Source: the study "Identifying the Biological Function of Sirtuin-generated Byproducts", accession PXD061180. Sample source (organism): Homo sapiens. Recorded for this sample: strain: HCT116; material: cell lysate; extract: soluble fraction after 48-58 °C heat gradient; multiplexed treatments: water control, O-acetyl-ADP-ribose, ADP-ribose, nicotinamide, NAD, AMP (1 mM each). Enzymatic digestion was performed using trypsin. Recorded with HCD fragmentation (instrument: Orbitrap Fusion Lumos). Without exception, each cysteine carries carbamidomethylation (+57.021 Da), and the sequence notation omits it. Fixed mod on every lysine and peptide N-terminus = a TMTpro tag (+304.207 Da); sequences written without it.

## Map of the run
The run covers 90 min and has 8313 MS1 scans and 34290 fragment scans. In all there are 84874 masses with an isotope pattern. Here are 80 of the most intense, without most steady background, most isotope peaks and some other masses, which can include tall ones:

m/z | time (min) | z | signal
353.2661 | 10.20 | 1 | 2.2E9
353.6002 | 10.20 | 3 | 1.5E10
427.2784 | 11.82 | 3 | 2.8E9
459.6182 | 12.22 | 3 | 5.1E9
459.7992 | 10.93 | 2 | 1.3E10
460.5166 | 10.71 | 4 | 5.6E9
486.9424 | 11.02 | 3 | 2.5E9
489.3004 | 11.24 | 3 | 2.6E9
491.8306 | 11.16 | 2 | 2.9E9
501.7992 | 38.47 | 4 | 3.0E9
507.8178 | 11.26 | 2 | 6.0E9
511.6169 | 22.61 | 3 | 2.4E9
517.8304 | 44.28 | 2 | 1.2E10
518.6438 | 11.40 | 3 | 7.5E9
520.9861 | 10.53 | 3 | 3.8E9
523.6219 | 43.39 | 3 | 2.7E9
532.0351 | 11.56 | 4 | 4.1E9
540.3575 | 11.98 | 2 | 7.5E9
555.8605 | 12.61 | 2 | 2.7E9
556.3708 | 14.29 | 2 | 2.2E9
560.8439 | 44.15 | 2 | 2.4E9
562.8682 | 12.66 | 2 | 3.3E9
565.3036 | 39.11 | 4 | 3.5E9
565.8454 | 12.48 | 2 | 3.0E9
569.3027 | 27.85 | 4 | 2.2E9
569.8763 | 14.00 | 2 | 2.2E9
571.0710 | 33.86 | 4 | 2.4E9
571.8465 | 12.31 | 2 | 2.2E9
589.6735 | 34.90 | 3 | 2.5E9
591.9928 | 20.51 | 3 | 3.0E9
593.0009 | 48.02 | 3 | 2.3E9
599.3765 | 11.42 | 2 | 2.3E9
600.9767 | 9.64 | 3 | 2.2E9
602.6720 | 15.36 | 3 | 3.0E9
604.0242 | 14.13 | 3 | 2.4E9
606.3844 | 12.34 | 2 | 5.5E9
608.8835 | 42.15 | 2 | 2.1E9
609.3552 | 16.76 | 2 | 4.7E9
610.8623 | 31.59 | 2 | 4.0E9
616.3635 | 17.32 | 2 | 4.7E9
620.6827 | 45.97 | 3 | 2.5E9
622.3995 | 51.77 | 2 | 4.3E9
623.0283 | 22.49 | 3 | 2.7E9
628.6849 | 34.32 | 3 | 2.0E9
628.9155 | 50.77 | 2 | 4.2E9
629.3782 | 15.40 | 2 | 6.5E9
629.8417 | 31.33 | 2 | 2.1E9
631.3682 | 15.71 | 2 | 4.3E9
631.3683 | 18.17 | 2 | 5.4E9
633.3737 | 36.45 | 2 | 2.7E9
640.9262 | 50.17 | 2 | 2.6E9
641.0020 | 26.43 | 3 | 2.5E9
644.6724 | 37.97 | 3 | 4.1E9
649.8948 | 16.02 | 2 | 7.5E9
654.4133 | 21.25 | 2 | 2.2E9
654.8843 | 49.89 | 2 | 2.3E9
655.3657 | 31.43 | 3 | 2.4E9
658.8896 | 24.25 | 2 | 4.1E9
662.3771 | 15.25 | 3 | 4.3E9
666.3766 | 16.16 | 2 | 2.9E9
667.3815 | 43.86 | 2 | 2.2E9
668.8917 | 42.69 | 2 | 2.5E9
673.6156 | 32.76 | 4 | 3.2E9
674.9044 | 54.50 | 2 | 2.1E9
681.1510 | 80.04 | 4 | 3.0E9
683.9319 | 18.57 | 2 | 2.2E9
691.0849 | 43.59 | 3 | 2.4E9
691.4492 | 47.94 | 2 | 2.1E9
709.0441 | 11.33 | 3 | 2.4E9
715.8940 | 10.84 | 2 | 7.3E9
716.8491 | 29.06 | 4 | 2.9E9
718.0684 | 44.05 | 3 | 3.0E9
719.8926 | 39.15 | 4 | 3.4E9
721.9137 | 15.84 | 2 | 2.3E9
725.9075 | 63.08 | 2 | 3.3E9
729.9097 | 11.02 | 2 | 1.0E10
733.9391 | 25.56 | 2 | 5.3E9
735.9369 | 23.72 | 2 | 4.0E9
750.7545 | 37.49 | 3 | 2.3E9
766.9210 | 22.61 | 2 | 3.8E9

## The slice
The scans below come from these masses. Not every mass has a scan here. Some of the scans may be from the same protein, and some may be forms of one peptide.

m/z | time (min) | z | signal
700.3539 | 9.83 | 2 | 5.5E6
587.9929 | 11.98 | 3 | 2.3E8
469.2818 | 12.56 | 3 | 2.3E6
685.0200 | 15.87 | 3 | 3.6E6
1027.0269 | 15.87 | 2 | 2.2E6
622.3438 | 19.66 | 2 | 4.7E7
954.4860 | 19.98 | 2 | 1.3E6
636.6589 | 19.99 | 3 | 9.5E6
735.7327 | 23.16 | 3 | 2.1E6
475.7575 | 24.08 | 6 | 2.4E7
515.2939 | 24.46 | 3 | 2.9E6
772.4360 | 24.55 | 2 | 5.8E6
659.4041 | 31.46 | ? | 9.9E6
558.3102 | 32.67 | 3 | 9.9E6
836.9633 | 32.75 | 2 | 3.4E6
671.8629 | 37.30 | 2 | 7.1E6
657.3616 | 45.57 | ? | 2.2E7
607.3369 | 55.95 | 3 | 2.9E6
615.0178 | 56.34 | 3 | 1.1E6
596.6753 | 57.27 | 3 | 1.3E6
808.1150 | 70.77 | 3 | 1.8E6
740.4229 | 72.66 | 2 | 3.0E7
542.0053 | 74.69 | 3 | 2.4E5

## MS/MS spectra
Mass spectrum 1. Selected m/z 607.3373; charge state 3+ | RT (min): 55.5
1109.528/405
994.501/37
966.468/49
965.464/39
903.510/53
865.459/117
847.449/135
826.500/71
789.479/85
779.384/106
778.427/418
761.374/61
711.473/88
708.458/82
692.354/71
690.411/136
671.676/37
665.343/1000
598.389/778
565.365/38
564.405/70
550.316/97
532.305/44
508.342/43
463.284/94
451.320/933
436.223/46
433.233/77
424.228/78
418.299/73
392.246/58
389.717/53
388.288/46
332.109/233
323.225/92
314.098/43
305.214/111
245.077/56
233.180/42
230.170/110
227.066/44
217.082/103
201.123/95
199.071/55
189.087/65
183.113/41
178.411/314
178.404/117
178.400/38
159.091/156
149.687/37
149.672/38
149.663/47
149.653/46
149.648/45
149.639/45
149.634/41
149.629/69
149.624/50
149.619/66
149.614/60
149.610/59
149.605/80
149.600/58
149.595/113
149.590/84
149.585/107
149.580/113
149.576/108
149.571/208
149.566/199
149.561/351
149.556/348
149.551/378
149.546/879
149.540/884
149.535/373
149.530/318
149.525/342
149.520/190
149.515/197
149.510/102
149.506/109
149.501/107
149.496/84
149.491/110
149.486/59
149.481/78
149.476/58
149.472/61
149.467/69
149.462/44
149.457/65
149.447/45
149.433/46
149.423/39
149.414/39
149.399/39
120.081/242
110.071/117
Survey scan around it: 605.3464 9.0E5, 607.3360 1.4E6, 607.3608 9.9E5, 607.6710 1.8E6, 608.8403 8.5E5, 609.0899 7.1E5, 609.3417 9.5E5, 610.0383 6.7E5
Annotation:
451.320: y(1) +K
598.389: y(2) +F
711.473: y(3) +L
826.500: y(4) +D
392.246: b(1) +S
463.284: b(2) +A
550.316: b(3) +S
665.343: b(4) +D
778.427: b(5) +L
865.459: b(6) +S
994.501: b(7) +E
1109.528: b(8) +D
532.305: b(3)-H2O
847.449: b(6)-H2O
314.098: int(SED-H2O)
332.109: int(SED)
120.081: imm(F)
305.214: whole tag
Top hit: SASDLSEDLFK (prob. 0.99)
From: RNA polymerase-associated protein RTF1 homolog (RTF1, Q92541)

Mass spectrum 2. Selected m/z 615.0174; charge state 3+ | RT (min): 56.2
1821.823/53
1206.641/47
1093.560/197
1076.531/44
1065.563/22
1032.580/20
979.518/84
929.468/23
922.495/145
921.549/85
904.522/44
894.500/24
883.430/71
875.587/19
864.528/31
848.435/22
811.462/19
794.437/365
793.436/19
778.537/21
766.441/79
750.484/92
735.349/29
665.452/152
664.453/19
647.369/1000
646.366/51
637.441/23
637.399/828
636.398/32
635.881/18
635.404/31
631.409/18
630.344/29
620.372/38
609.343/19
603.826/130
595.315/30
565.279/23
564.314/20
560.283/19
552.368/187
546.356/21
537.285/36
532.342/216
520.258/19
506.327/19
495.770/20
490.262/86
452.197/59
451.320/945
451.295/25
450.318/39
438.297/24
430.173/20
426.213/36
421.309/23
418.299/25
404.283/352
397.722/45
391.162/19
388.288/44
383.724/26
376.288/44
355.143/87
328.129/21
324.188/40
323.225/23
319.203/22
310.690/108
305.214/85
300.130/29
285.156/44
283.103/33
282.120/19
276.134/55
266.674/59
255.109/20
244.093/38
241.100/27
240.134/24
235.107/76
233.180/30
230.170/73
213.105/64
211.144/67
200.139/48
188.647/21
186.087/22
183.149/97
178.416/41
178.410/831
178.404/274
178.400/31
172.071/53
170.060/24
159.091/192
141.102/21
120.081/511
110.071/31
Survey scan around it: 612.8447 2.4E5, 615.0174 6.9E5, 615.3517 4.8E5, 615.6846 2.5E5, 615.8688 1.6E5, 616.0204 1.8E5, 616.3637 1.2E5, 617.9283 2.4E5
Annotation:
451.320: y(1) +K
637.399: y(2) +W
319.203: y(2)^2
750.484: y(3) +L
864.528: y(4) +N
921.549: y(5) +G
404.283: b(1) +V
532.342: b(2) +Q
647.369: b(3) +D
794.437: b(4) +F
922.495: b(5) +Q
979.518: b(6) +G
1093.560: b(7) +N
1206.641: b(8) +L
620.372: y(2)-NH3
310.690: y(2)-NH3^2
904.522: y(5)-NH3
1032.580: y(6)-NH3
630.344: b(3)-NH3
1076.531: b(7)-NH3
376.288: a(1)
766.441: a(4)
894.500: a(5)
1065.563: a(7)
609.343: parent-NH3^3
172.071: int(GN)
186.087: int(QG)
244.093: int(QD)
276.134: int(FQ)
285.156: int(GNL)
300.130: int(QGN)
391.162: int(QDF)
120.081: imm(F)
159.091: imm(W)
305.214: whole tag
Top hit: VQDFQGNLWK (prob. 0.99)
From: tRNA (32-2'-O)-methyltransferase regulator THADA (THADA, Q6YHU6)

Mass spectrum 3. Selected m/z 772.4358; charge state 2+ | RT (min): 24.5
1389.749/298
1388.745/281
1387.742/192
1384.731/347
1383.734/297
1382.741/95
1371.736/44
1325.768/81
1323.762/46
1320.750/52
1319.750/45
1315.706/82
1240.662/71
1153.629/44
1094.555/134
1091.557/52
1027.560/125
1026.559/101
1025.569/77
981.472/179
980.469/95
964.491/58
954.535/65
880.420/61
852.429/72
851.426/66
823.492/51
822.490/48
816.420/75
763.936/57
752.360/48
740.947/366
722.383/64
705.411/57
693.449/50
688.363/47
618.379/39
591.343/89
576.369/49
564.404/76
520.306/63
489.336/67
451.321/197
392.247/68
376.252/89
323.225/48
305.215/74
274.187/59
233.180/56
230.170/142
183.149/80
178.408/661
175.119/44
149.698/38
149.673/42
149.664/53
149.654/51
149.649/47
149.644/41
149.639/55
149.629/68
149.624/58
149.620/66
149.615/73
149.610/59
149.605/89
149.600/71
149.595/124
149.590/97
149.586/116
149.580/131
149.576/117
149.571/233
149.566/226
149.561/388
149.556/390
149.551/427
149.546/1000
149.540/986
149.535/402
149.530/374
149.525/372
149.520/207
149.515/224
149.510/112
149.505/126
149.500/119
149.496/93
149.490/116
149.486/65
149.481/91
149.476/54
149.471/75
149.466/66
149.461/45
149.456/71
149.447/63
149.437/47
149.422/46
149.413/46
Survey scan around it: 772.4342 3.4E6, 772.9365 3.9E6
Annotation:
451.321: y(1) +K
564.404: y(2) +L
693.449: y(3) +E
822.490: y(4) +E
392.247: b(1) +S
520.306: b(2) +Q
591.343: b(3) +A
722.383: b(4) +M
851.426: b(5) +E
980.469: b(6) +E
305.215: whole tag
823.492: y(4)+i
852.429: b(5)+i
Top hit: SQAMEELK (prob. 0.90)
From: RNA polymerase-associated protein RTF1 homolog (RTF1, Q92541)

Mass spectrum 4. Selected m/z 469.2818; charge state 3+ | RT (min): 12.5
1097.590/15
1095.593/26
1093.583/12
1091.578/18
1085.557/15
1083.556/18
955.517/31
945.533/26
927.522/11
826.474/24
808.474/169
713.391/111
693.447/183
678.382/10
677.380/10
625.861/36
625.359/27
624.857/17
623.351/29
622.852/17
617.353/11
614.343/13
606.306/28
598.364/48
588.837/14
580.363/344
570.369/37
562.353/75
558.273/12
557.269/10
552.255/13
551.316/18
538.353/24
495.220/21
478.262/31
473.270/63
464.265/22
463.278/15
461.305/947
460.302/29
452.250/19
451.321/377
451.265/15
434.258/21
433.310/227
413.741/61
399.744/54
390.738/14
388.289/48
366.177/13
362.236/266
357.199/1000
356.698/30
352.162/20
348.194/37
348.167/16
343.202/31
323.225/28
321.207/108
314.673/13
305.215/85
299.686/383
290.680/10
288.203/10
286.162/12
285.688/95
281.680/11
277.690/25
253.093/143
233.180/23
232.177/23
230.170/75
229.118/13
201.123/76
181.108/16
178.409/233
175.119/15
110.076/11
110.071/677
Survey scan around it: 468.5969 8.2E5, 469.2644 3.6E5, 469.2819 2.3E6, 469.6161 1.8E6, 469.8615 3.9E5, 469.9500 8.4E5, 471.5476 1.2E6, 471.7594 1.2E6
Annotation:
451.321: y(1) +K
580.363: y(2) +E
693.447: y(3) +L
808.474: y(4) +D
945.533: y(5) +H
473.270: y(5)^2
362.236: b(1) +G
461.305: b(2) +V
598.364: b(3) +H
299.686: b(3)^2
713.391: b(4) +D
357.199: b(4)^2
826.474: b(5) +L
413.741: b(5)^2
955.517: b(6) +E
478.262: b(6)^2
562.353: y(2)-H2O
281.680: y(2)-H2O^2
927.522: y(5)-H2O
464.265: y(5)-H2O^2
348.194: b(4)-H2O^2
433.310: a(2)
570.369: a(3)
463.278: parent-H2O^3
201.123: int(DL-CO)
229.118: int(DL)
253.093: int(HD)
352.162: int(VHD)
366.177: int(HDL)
495.220: int(HDLE)
110.071: imm(H)
305.215: whole tag
Top hit: GVHDLEK (prob. 0.99)
From: Shugoshin 2 (SGO2, Q562F6)

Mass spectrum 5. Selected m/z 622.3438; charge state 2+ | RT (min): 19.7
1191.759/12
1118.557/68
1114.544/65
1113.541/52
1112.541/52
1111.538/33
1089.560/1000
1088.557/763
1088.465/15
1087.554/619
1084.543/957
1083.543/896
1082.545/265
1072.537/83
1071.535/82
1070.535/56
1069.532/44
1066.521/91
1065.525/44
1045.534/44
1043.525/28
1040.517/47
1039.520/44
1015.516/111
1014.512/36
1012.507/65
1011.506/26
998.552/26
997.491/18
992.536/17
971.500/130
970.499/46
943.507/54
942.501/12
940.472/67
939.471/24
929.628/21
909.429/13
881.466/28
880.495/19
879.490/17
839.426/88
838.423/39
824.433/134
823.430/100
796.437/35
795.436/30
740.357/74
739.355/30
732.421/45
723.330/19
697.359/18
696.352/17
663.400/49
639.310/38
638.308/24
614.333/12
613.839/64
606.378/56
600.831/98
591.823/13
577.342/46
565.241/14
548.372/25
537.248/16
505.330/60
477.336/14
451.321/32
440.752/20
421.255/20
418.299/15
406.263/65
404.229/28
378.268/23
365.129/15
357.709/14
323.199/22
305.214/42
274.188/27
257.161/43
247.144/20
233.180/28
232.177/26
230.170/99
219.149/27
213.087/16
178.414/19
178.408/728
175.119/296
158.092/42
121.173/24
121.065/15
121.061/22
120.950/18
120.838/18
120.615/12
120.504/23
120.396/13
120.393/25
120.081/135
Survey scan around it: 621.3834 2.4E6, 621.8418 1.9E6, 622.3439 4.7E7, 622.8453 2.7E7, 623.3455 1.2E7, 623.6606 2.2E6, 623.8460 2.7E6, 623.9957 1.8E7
Annotation:
175.119: y(1) +R
274.188: y(2) +V
421.255: y(3) +F
638.308: y(5) +GC
739.355: y(6) +T
838.423: y(7) +V
406.263: b(1) +T
505.330: b(2) +V
606.378: b(3) +T
663.400: b(4) +G
823.430: b(5) +C
970.499: b(6) +F
158.092: y(1)-NH3
257.161: y(2)-NH3
404.229: y(3)-NH3
378.268: a(1)
477.336: a(2)
795.436: a(5)
942.501: a(6)
120.081: imm(F)
305.214: whole tag
Top hit: TVTGCFVR (prob. 0.90)
From: RNA polymerase-associated protein RTF1 homolog (RTF1, Q92541)

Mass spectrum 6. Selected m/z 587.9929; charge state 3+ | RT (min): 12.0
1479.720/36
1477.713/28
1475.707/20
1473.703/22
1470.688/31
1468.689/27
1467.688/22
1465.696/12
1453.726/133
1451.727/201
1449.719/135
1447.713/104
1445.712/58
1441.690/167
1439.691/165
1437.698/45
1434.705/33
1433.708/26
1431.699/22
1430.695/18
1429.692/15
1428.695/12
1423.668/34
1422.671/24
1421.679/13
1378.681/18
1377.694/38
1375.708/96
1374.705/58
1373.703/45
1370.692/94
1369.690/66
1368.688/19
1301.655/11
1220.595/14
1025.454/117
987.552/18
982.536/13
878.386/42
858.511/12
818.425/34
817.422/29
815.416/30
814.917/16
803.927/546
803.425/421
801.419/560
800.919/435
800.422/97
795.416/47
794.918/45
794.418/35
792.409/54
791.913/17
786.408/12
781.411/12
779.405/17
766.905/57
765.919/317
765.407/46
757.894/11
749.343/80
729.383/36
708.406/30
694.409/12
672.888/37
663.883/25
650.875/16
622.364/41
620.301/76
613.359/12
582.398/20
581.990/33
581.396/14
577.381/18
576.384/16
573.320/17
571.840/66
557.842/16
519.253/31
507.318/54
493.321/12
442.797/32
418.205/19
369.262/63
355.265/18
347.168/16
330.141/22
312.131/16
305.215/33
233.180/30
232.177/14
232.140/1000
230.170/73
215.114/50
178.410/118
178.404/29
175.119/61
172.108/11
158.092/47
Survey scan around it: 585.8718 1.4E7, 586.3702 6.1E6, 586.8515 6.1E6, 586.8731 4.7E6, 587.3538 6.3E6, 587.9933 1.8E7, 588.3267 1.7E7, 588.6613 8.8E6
Annotation:
175.119: y(1) +R
232.140: y(2) +G
347.168: y(3) +D
418.205: y(4) +A
519.253: y(5) +T
620.301: y(6) +T
749.343: y(7) +E
878.386: y(8) +E
1025.454: y(9) +F
369.262: b(1)^2 +K
442.797: b(2)^2 +F
507.318: b(3)^2 +E
571.840: b(4)^2 +E
622.364: b(5)^2 +T
672.888: b(6)^2 +T
708.406: b(7)^2 +A
765.919: b(8)^2 +D
158.092: y(1)-NH3
215.114: y(2)-NH3
330.141: y(3)-NH3
613.359: b(5)-H2O^2
663.883: b(6)-H2O^2
581.990: parent-H2O^3
305.215: whole tag
Top hit: KFEETTADGR (prob. 0.99)
From: Fatty acid-binding protein 5 (FABP5, Q01469)

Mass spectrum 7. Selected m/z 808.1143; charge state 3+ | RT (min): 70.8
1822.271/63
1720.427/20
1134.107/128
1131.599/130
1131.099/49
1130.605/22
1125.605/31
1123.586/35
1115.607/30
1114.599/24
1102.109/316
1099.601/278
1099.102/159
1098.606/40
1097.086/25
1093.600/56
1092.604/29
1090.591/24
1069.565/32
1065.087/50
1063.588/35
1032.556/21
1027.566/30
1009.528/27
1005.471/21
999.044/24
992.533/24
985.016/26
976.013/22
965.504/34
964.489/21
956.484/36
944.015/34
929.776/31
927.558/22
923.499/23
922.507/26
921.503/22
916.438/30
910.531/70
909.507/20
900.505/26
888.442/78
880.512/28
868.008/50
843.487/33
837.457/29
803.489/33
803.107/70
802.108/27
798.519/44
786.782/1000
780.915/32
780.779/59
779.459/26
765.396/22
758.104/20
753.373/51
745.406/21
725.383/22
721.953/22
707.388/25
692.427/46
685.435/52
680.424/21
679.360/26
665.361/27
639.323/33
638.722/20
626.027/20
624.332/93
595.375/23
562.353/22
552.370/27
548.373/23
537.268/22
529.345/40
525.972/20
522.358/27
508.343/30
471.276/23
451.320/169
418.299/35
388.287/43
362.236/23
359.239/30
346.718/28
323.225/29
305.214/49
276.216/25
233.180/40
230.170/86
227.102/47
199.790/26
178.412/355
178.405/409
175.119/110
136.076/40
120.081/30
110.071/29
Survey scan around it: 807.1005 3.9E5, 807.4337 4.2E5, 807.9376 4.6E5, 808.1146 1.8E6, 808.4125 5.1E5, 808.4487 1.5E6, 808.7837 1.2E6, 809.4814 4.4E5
Annotation:
175.119: y(1) +R
359.239: y(3) +AL
529.345: y(5) +GI
685.435: y(7) +GV
798.519: y(8) +L
927.558: y(9) +E
362.236: b(1) +G
624.332: b(3) +FD
753.373: b(4) +E
916.438: b(5) +Y
976.013: b(12)^2
1032.556: b(13)^2 +I
910.531: y(9)-NH3
1115.607: b(15)-H2O^2
725.383: a(4)
888.442: a(5)
786.782: parent-CH4SO^3
802.108: parent-H2O^3
120.081: imm(F)
136.076: imm(Y)
305.214: whole tag
Top hit: GFDEYM(ox)KELGVGIALR (prob. 0.90)
From: Fatty acid-binding protein 5 (FABP5, Q01469)

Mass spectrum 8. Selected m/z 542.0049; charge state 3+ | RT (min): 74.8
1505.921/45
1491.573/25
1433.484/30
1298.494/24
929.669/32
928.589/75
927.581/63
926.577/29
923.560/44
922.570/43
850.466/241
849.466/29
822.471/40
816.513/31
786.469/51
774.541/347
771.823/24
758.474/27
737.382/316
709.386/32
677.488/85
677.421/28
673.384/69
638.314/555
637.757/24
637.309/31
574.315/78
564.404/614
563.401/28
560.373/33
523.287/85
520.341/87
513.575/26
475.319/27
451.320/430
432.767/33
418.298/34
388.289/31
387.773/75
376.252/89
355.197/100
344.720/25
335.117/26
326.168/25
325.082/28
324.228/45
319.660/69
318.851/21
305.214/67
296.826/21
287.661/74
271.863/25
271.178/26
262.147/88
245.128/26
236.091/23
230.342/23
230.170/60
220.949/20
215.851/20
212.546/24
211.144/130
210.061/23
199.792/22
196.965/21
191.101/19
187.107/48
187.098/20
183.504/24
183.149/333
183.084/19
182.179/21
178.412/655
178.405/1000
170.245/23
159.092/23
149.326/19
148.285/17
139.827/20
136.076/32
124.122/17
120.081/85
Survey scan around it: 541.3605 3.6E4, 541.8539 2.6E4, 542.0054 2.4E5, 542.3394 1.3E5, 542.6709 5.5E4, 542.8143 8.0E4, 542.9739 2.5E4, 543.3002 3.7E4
Annotation:
451.320: y(1) +K
564.404: y(2) +L
677.488: y(3) +I
774.541: y(4) +P
387.773: y(4)^2
376.252: b(1) +A
523.287: b(2) +M(ox)
638.314: b(3) +D
737.382: b(4) +V
850.466: b(5) +L
574.315: b(3)-CH4SO
673.384: b(4)-CH4SO
786.469: b(5)-CH4SO
709.386: a(4)
822.471: a(5)
324.228: int(LPI)
305.214: whole tag
Top hit: AM(ox)DVLPILK (prob. 0.99)
From: Triple functional domain protein (TRIO, O75962)

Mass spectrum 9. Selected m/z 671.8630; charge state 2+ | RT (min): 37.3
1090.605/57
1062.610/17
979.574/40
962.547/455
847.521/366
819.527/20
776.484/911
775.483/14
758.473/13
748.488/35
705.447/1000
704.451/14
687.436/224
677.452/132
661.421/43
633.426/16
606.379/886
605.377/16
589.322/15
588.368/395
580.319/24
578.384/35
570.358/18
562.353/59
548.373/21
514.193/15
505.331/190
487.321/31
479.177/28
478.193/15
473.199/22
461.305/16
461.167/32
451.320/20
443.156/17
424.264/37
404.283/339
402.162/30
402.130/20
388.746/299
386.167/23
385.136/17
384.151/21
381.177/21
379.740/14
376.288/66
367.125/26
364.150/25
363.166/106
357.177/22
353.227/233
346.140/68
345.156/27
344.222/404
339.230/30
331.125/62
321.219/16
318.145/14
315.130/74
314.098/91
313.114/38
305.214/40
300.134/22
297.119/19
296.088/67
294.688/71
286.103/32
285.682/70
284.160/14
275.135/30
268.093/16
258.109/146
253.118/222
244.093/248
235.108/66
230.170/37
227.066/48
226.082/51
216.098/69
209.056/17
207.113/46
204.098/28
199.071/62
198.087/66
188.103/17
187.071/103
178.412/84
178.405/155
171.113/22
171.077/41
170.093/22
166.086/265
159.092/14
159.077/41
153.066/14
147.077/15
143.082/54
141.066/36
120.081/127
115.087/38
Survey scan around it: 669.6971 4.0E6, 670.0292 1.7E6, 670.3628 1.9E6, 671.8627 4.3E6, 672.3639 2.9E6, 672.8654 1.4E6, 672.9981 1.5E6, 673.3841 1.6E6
Annotation:
166.086: y(1) +F
253.118: y(2) +S
381.177: y(3) +Q
404.283: b(1) +V
505.331: b(2) +T
606.379: b(3) +T
705.447: b(4) +V
776.484: b(5) +A
847.521: b(6) +A
962.547: b(7) +D
1090.605: b(8) +Q
235.108: y(2)-H2O
363.166: y(3)-H2O
364.150: y(3)-NH3
478.193: y(4)-H2O
479.177: y(4)-NH3
487.321: b(2)-H2O
588.368: b(3)-H2O
687.436: b(4)-H2O
758.473: b(5)-H2O
376.288: a(1)
578.384: a(3)
677.452: a(4)
748.488: a(5)
819.527: a(6)
1062.610: a(8)
115.087: int(AA-CO)
143.082: int(AA)
159.077: int(AD-CO)
171.113: int(VA)
187.071: int(AD)
188.103: int(QS-CO)
198.087: int(QS-H2O)
216.098: int(QS)
244.093: int(DQ)
258.109: int(AAD)
313.114: int(DQS-H2O)
315.130: int(ADQ)
331.125: int(DQS)
357.177: int(VAAD)
386.167: int(AADQ)
402.162: int(ADQS)
120.081: imm(F)
305.214: whole tag
Top hit: VTTVAADQSF (prob. 0.99)
From: Ephrin type-A receptor 1 (EPHA1, P21709)

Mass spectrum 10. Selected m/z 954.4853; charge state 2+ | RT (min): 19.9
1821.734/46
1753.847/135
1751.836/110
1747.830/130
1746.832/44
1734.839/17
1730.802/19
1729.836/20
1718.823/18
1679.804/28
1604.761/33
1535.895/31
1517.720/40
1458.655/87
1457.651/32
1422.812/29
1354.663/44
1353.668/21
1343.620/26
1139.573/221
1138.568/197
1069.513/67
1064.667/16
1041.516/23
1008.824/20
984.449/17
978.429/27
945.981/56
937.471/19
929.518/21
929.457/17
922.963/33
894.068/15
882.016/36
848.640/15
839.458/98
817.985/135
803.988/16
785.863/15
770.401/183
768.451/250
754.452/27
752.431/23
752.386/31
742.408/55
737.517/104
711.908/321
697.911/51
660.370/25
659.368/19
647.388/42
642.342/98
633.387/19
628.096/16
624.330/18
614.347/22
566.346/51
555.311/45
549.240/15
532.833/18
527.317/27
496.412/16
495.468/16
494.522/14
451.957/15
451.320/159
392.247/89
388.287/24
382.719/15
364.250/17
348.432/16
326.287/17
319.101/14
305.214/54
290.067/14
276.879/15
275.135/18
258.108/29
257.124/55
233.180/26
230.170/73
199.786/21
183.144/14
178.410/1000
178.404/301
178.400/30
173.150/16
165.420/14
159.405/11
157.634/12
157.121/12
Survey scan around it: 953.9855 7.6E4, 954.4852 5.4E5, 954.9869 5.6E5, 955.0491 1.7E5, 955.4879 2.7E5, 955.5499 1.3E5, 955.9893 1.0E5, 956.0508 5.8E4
Annotation:
451.320: y(1) +K
566.346: y(2) +D
752.431: y(3) +W
839.458: y(4) +S
1041.516: y(6) +SD
1138.568: y(7) +P
1353.668: y(9) +SQ
392.247: b(1) +S
555.311: b(2) +Y
642.342: b(3) +S
770.401: b(4) +Q
1069.513: b(7) +PSD
1457.651: b(10) +SWD
624.330: b(3)-H2O
752.386: b(4)-H2O
364.250: a(1)
527.317: a(2)
614.347: a(3)
742.408: a(4)
945.981: parent-NH3^2
305.214: whole tag
1139.573: y(7)+i
Top hit: SYSQPSDSWDK (prob. 0.99)
From: Twinfilin-1 (TWF1, Q12792)

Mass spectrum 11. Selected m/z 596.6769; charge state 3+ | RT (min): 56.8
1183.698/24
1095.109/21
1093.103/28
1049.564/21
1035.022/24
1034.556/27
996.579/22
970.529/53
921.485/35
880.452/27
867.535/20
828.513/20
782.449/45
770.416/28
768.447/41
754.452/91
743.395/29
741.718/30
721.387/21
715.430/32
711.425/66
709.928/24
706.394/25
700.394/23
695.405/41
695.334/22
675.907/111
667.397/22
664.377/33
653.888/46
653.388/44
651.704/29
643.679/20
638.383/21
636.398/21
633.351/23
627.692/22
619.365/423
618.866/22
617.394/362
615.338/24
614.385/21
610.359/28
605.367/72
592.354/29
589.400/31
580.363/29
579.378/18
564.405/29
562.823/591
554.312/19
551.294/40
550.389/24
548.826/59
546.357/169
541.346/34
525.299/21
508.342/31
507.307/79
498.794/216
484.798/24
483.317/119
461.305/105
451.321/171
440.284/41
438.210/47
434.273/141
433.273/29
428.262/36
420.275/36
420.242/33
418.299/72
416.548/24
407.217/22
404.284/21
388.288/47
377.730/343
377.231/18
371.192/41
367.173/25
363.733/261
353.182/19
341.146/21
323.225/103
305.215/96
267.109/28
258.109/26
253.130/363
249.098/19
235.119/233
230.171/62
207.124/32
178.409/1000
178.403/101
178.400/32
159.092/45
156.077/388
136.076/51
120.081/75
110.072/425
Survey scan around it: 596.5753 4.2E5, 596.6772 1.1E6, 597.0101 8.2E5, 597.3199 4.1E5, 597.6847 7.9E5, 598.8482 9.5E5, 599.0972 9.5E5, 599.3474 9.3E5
Annotation:
156.077: y(1) +H
253.130: y(2) +P
367.173: y(3) +N
438.210: y(4) +A
551.294: y(5) +L
664.377: y(6) +L
921.485: y(8) +EQ
1034.556: y(9) +L
418.299: b(1) +L
546.357: b(2) +Q
617.394: b(3) +A
754.452: b(4) +H
377.730: b(4)^2
867.535: b(5) +L
434.273: b(5)^2
996.579: b(6) +E
498.794: b(6)^2
562.823: b(7)^2 +Q
619.365: b(8)^2 +L
675.907: b(9)^2 +L
711.425: b(10)^2 +A
768.447: b(11)^2 +N
235.119: y(2)-H2O
554.312: b(7)-NH3^2
610.359: b(8)-H2O^2
667.397: b(9)-NH3^2
589.400: a(3)
258.109: int(EQ)
353.182: int(LEQ-H2O)
371.192: int(LEQ)
110.072: imm(H)
305.215: whole tag
Top hit: LQAHLEQLLANPH (prob. 0.99)
From: Ephrin type-A receptor 1 (EPHA1, P21709)

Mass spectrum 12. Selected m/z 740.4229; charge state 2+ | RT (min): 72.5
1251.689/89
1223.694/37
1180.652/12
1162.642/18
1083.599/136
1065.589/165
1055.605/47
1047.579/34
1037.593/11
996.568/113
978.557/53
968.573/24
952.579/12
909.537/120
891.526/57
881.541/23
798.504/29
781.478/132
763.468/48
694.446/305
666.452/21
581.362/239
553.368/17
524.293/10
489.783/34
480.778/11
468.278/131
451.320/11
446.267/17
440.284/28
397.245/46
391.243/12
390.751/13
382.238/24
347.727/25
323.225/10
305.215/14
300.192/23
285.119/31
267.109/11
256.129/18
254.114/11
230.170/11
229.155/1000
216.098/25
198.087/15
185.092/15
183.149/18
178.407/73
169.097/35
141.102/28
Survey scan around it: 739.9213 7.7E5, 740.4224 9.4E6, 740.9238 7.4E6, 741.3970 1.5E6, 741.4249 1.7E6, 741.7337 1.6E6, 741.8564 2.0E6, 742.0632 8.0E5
Annotation:
229.155: y(2) +PL
300.192: y(3) +A
397.245: y(4) +P
468.278: b(1) +Y
581.362: b(2) +L
694.446: b(3) +L
781.478: b(4) +S
909.537: b(5) +Q
996.568: b(6) +S
1083.599: b(7) +S
1180.652: b(8) +P
1251.689: b(9) +A
763.468: b(4)-H2O
891.526: b(5)-H2O
978.557: b(6)-H2O
1065.589: b(7)-H2O
1162.642: b(8)-H2O
440.284: a(1)
553.368: a(2)
666.452: a(3)
881.541: a(5)
968.573: a(6)
1055.605: a(7)
1223.694: a(9)
141.102: int(PA-CO)
169.097: int(PA)
185.092: int(SP)
198.087: int(SQ-H2O)
216.098: int(SQ)
256.129: int(SPA)
305.215: whole tag
Top hit: YLLSQSSPAPL (prob. 0.99)
From: Twinfilin-1 (TWF1, Q12792)

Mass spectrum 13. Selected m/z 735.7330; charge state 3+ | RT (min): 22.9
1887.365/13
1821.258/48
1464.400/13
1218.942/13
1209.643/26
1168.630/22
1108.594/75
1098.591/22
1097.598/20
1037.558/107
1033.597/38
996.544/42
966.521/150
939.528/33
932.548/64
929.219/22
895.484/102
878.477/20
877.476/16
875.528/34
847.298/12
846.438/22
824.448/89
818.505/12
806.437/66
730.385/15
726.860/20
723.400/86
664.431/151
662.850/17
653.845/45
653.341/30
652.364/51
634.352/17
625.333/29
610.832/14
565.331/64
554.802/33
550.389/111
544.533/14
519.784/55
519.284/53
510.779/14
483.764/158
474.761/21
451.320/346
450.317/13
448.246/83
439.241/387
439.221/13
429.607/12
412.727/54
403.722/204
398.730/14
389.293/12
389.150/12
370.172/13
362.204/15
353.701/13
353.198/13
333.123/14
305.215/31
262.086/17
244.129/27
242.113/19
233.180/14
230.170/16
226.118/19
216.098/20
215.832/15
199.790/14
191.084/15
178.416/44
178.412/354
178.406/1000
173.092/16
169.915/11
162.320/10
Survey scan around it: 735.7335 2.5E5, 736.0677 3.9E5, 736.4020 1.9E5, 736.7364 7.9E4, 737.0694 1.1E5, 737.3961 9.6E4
Annotation:
451.320: y(1) +K
550.389: y(2) +V
664.431: y(3) +N
939.528: y(6) +GM(ox)A
996.544: y(7) +G
1097.598: y(8) +T
1168.630: y(9) +A
565.331: b(2) +PY
652.364: b(3) +S
723.400: b(4) +A
824.448: b(5) +T
895.484: b(6) +A
966.521: b(7) +A
1037.558: b(8) +A
1108.594: b(9) +A
1209.643: b(10) +T
818.505: y(5)-CH4SO
875.528: y(6)-CH4SO
932.548: y(7)-CH4SO
1033.597: y(8)-CH4SO
634.352: b(3)-H2O
806.437: b(5)-H2O
877.476: b(6)-H2O
216.098: int(TGG)
226.118: int(ATA-H2O)
244.129: int(ATA)
262.086: int(GGM(ox))
333.123: int(M(ox)AN)
305.215: whole tag
1098.591: y(8)+i
Top hit: PYSATAAAATGGM(ox)ANVK (prob. 0.99)
From: DNA repair protein complementing XP-A cells (XPA, P23025)

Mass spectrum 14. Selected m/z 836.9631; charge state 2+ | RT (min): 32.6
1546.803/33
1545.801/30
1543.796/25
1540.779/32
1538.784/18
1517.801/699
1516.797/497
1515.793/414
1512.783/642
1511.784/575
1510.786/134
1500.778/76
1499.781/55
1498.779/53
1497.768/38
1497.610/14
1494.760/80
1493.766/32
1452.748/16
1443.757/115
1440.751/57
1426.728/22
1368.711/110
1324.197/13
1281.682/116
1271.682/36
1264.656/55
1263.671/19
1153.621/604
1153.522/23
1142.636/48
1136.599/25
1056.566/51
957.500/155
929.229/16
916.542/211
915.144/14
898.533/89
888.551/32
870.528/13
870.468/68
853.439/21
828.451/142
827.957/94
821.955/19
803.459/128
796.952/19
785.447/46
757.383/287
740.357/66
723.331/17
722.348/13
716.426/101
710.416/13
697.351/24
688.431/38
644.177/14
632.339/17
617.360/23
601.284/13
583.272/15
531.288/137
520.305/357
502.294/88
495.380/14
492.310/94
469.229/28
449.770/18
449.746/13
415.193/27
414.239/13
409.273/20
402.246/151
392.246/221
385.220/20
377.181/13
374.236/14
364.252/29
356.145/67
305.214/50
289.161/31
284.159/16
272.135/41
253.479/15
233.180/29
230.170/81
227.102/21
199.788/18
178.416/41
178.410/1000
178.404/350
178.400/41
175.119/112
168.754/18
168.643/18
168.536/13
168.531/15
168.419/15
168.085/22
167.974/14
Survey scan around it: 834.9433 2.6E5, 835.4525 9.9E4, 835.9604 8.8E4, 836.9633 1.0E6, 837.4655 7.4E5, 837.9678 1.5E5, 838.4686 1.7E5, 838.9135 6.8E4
Annotation:
175.119: y(1) +R
289.161: y(2) +N
402.246: y(3) +L
531.288: y(4) +E
757.383: y(6) +PE
870.468: y(7) +L
957.500: y(8) +S
1056.566: y(9) +V
1153.621: y(10) +P
1281.682: y(11) +Q
392.246: b(1) +S
520.305: b(2) +Q
617.360: b(3) +P
716.426: b(4) +V
803.459: b(5) +S
916.542: b(6) +L
1142.636: b(8) +PE
1271.682: b(9) +E
272.135: y(2)-NH3
385.220: y(3)-NH3
740.357: y(6)-NH3
853.439: y(7)-NH3
1136.599: y(10)-NH3
1263.671: y(11)-H2O
1264.656: y(11)-NH3
632.339: y(11)-H2O^2
502.294: b(2)-H2O
785.447: b(5)-H2O
898.533: b(6)-H2O
364.252: a(1)
492.310: a(2)
688.431: a(4)
888.551: a(6)
827.957: parent-H2O^2
828.451: parent-NH3^2
284.159: int(PVS)
356.145: int(PEE)
469.229: int(LPEE)
583.272: int(PEELN)
305.214: whole tag
Top hit: SQPVSLPEELNR (prob. 0.99)
From: RNA polymerase-associated protein RTF1 homolog (RTF1, Q92541)

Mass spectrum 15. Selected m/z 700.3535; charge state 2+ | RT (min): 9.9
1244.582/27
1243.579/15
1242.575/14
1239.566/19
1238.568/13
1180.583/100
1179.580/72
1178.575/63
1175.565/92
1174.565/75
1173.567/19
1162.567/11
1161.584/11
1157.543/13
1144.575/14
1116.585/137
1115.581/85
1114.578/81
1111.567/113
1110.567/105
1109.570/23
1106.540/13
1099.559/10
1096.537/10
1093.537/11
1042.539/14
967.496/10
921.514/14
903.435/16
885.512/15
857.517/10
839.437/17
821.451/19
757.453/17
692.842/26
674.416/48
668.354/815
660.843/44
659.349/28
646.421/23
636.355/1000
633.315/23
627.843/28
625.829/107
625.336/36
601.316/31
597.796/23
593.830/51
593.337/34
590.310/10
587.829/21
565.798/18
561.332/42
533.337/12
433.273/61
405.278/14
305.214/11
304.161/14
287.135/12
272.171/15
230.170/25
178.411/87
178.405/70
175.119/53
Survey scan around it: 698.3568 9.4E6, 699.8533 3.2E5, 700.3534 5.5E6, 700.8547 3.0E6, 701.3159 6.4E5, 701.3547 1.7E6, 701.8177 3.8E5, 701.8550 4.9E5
Annotation:
175.119: y(1) +R
304.161: y(2) +E
433.273: b(1) +Q
561.332: b(2) +Q
674.416: b(3) +L
821.451: b(4) +M(ox)
1096.537: b(6) +QM(ox)
287.135: y(2)-NH3
903.435: y(7)-CH4SO
757.453: b(4)-CH4SO
885.512: b(5)-CH4SO
1161.584: b(7)-CH4SO
405.278: a(1)
533.337: a(2)
646.421: a(3)
668.354: parent-CH4SO^2
305.214: whole tag
Top hit: QQLM(ox)QM(ox)ER (prob. 0.90)
From: Protein bicaudal D homolog 2 (BICD2, Q8TD16)

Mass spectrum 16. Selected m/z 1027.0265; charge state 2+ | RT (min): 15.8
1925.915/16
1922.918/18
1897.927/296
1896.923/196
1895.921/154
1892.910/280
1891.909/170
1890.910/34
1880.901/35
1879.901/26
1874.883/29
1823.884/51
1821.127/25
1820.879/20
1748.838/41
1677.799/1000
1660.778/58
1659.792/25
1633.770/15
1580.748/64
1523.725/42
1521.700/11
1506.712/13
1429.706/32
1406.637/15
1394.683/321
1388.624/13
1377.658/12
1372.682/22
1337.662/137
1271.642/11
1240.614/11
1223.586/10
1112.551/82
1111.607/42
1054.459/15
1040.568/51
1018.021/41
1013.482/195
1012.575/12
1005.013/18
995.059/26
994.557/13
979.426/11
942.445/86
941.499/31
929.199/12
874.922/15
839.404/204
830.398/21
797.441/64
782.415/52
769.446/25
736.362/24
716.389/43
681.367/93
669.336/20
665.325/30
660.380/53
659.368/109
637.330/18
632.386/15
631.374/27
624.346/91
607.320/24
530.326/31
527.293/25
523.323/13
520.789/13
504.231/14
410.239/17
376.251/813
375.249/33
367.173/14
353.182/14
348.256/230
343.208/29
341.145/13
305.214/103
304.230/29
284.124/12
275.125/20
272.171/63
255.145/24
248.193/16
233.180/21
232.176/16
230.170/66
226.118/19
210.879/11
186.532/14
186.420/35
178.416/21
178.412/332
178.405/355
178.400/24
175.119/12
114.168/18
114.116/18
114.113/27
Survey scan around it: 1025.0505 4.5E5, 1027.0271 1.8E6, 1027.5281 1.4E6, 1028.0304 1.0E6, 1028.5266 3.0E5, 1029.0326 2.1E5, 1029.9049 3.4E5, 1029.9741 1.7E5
Annotation:
175.119: y(1) +R
272.171: y(2) +P
343.208: y(3) +A
527.293: y(5) +PS
624.346: y(6) +P
681.367: y(7) +G
782.415: y(8) +T
942.445: y(9) +C
1013.482: y(10) +A
1112.551: y(11) +V
1240.614: y(12) +Q
1337.662: y(13) +P
669.336: y(13)^2
1394.683: y(14) +G
1523.725: y(15) +E
1580.748: y(16) +G
1677.799: y(17) +P
839.404: y(17)^2
376.251: b(1) +A
530.326: b(3) +PG
659.368: b(4) +E
716.389: b(5) +G
941.499: b(7) +PQ
1040.568: b(8) +V
1111.607: b(9) +A
1271.642: b(10) +C
1372.682: b(11) +T
1429.706: b(12) +G
255.145: y(2)-NH3
607.320: y(6)-NH3
1223.586: y(12)-NH3
1377.658: y(14)-NH3
1506.712: y(15)-NH3
1659.792: y(17)-H2O
1660.778: y(17)-NH3
830.398: y(17)-H2O^2
348.256: a(1)
631.374: a(4)
1012.575: a(8)
1018.021: parent-H2O^2
226.118: int(PQ)
284.124: int(PGE)
341.145: int(PGEG)
353.182: int(TGPP)
305.214: whole tag
Top hit: APGEGPQVACTGPPSAPR (prob. 0.99)
From: Ephrin type-A receptor 1 (EPHA1, P21709)

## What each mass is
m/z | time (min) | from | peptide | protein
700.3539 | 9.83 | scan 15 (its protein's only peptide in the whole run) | QQLM(ox)QM(ox)ER | BICD2 (rests on one peptide)
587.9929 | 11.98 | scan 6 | KFEETTADGR | FABP5
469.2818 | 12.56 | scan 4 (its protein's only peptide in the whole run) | GVHDLEK | SGO2 (rests on one peptide)
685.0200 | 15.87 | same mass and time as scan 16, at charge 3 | APGEGPQVACTGPPSAPR | EPHA1
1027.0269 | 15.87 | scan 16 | APGEGPQVACTGPPSAPR | EPHA1
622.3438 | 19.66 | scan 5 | TVTGCFVR | RTF1
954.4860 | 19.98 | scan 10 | SYSQPSDSWDK | TWF1
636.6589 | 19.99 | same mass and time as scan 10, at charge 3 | SYSQPSDSWDK | TWF1
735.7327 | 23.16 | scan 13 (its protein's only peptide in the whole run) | PYSATAAAATGGM(ox)ANVK | XPA (rests on one peptide)
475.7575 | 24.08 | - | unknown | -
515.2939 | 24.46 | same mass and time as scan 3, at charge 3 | SQAMEELK | RTF1
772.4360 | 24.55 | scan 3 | SQAMEELK | RTF1
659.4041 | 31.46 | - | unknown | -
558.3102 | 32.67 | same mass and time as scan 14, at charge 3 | SQPVSLPEELNR | RTF1
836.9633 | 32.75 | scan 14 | SQPVSLPEELNR | RTF1
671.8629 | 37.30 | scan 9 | VTTVAADQSF | EPHA1
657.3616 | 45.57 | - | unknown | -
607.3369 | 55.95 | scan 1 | SASDLSEDLFK | RTF1
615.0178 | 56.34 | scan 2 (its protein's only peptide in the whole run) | VQDFQGNLWK | THADA (rests on one peptide)
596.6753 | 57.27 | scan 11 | LQAHLEQLLANPH | EPHA1
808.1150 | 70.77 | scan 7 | GFDEYM(ox)KELGVGIALR | FABP5
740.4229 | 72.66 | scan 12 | YLLSQSSPAPL | TWF1
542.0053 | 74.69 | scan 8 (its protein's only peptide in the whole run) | AM(ox)DVLPILK | TRIO (rests on one peptide)

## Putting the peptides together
- Scans 1, 3, 5 and 14: 4 peptides of RNA polymerase-associated protein RTF1 homolog (RTF1, Q92541). These scans cover residues 279-286, 350-361, 381-388 and 650-660 of its 710 residues.
- Scans 6 and 7: 2 peptides of Fatty acid-binding protein 5 (FABP5, Q01469). These scans cover residues 18-33 and 72-81 of its 135 residues.
- Scans 9, 11 and 16: 3 peptides of Ephrin type-A receptor 1 (EPHA1, P21709). These scans cover residues 145-154, 320-337 and 876-888 of its 976 residues.
- Scans 10 and 12: 2 peptides of Twinfilin-1 (TWF1, Q12792). These scans cover residues 41-51 and 137-147 of its 350 residues.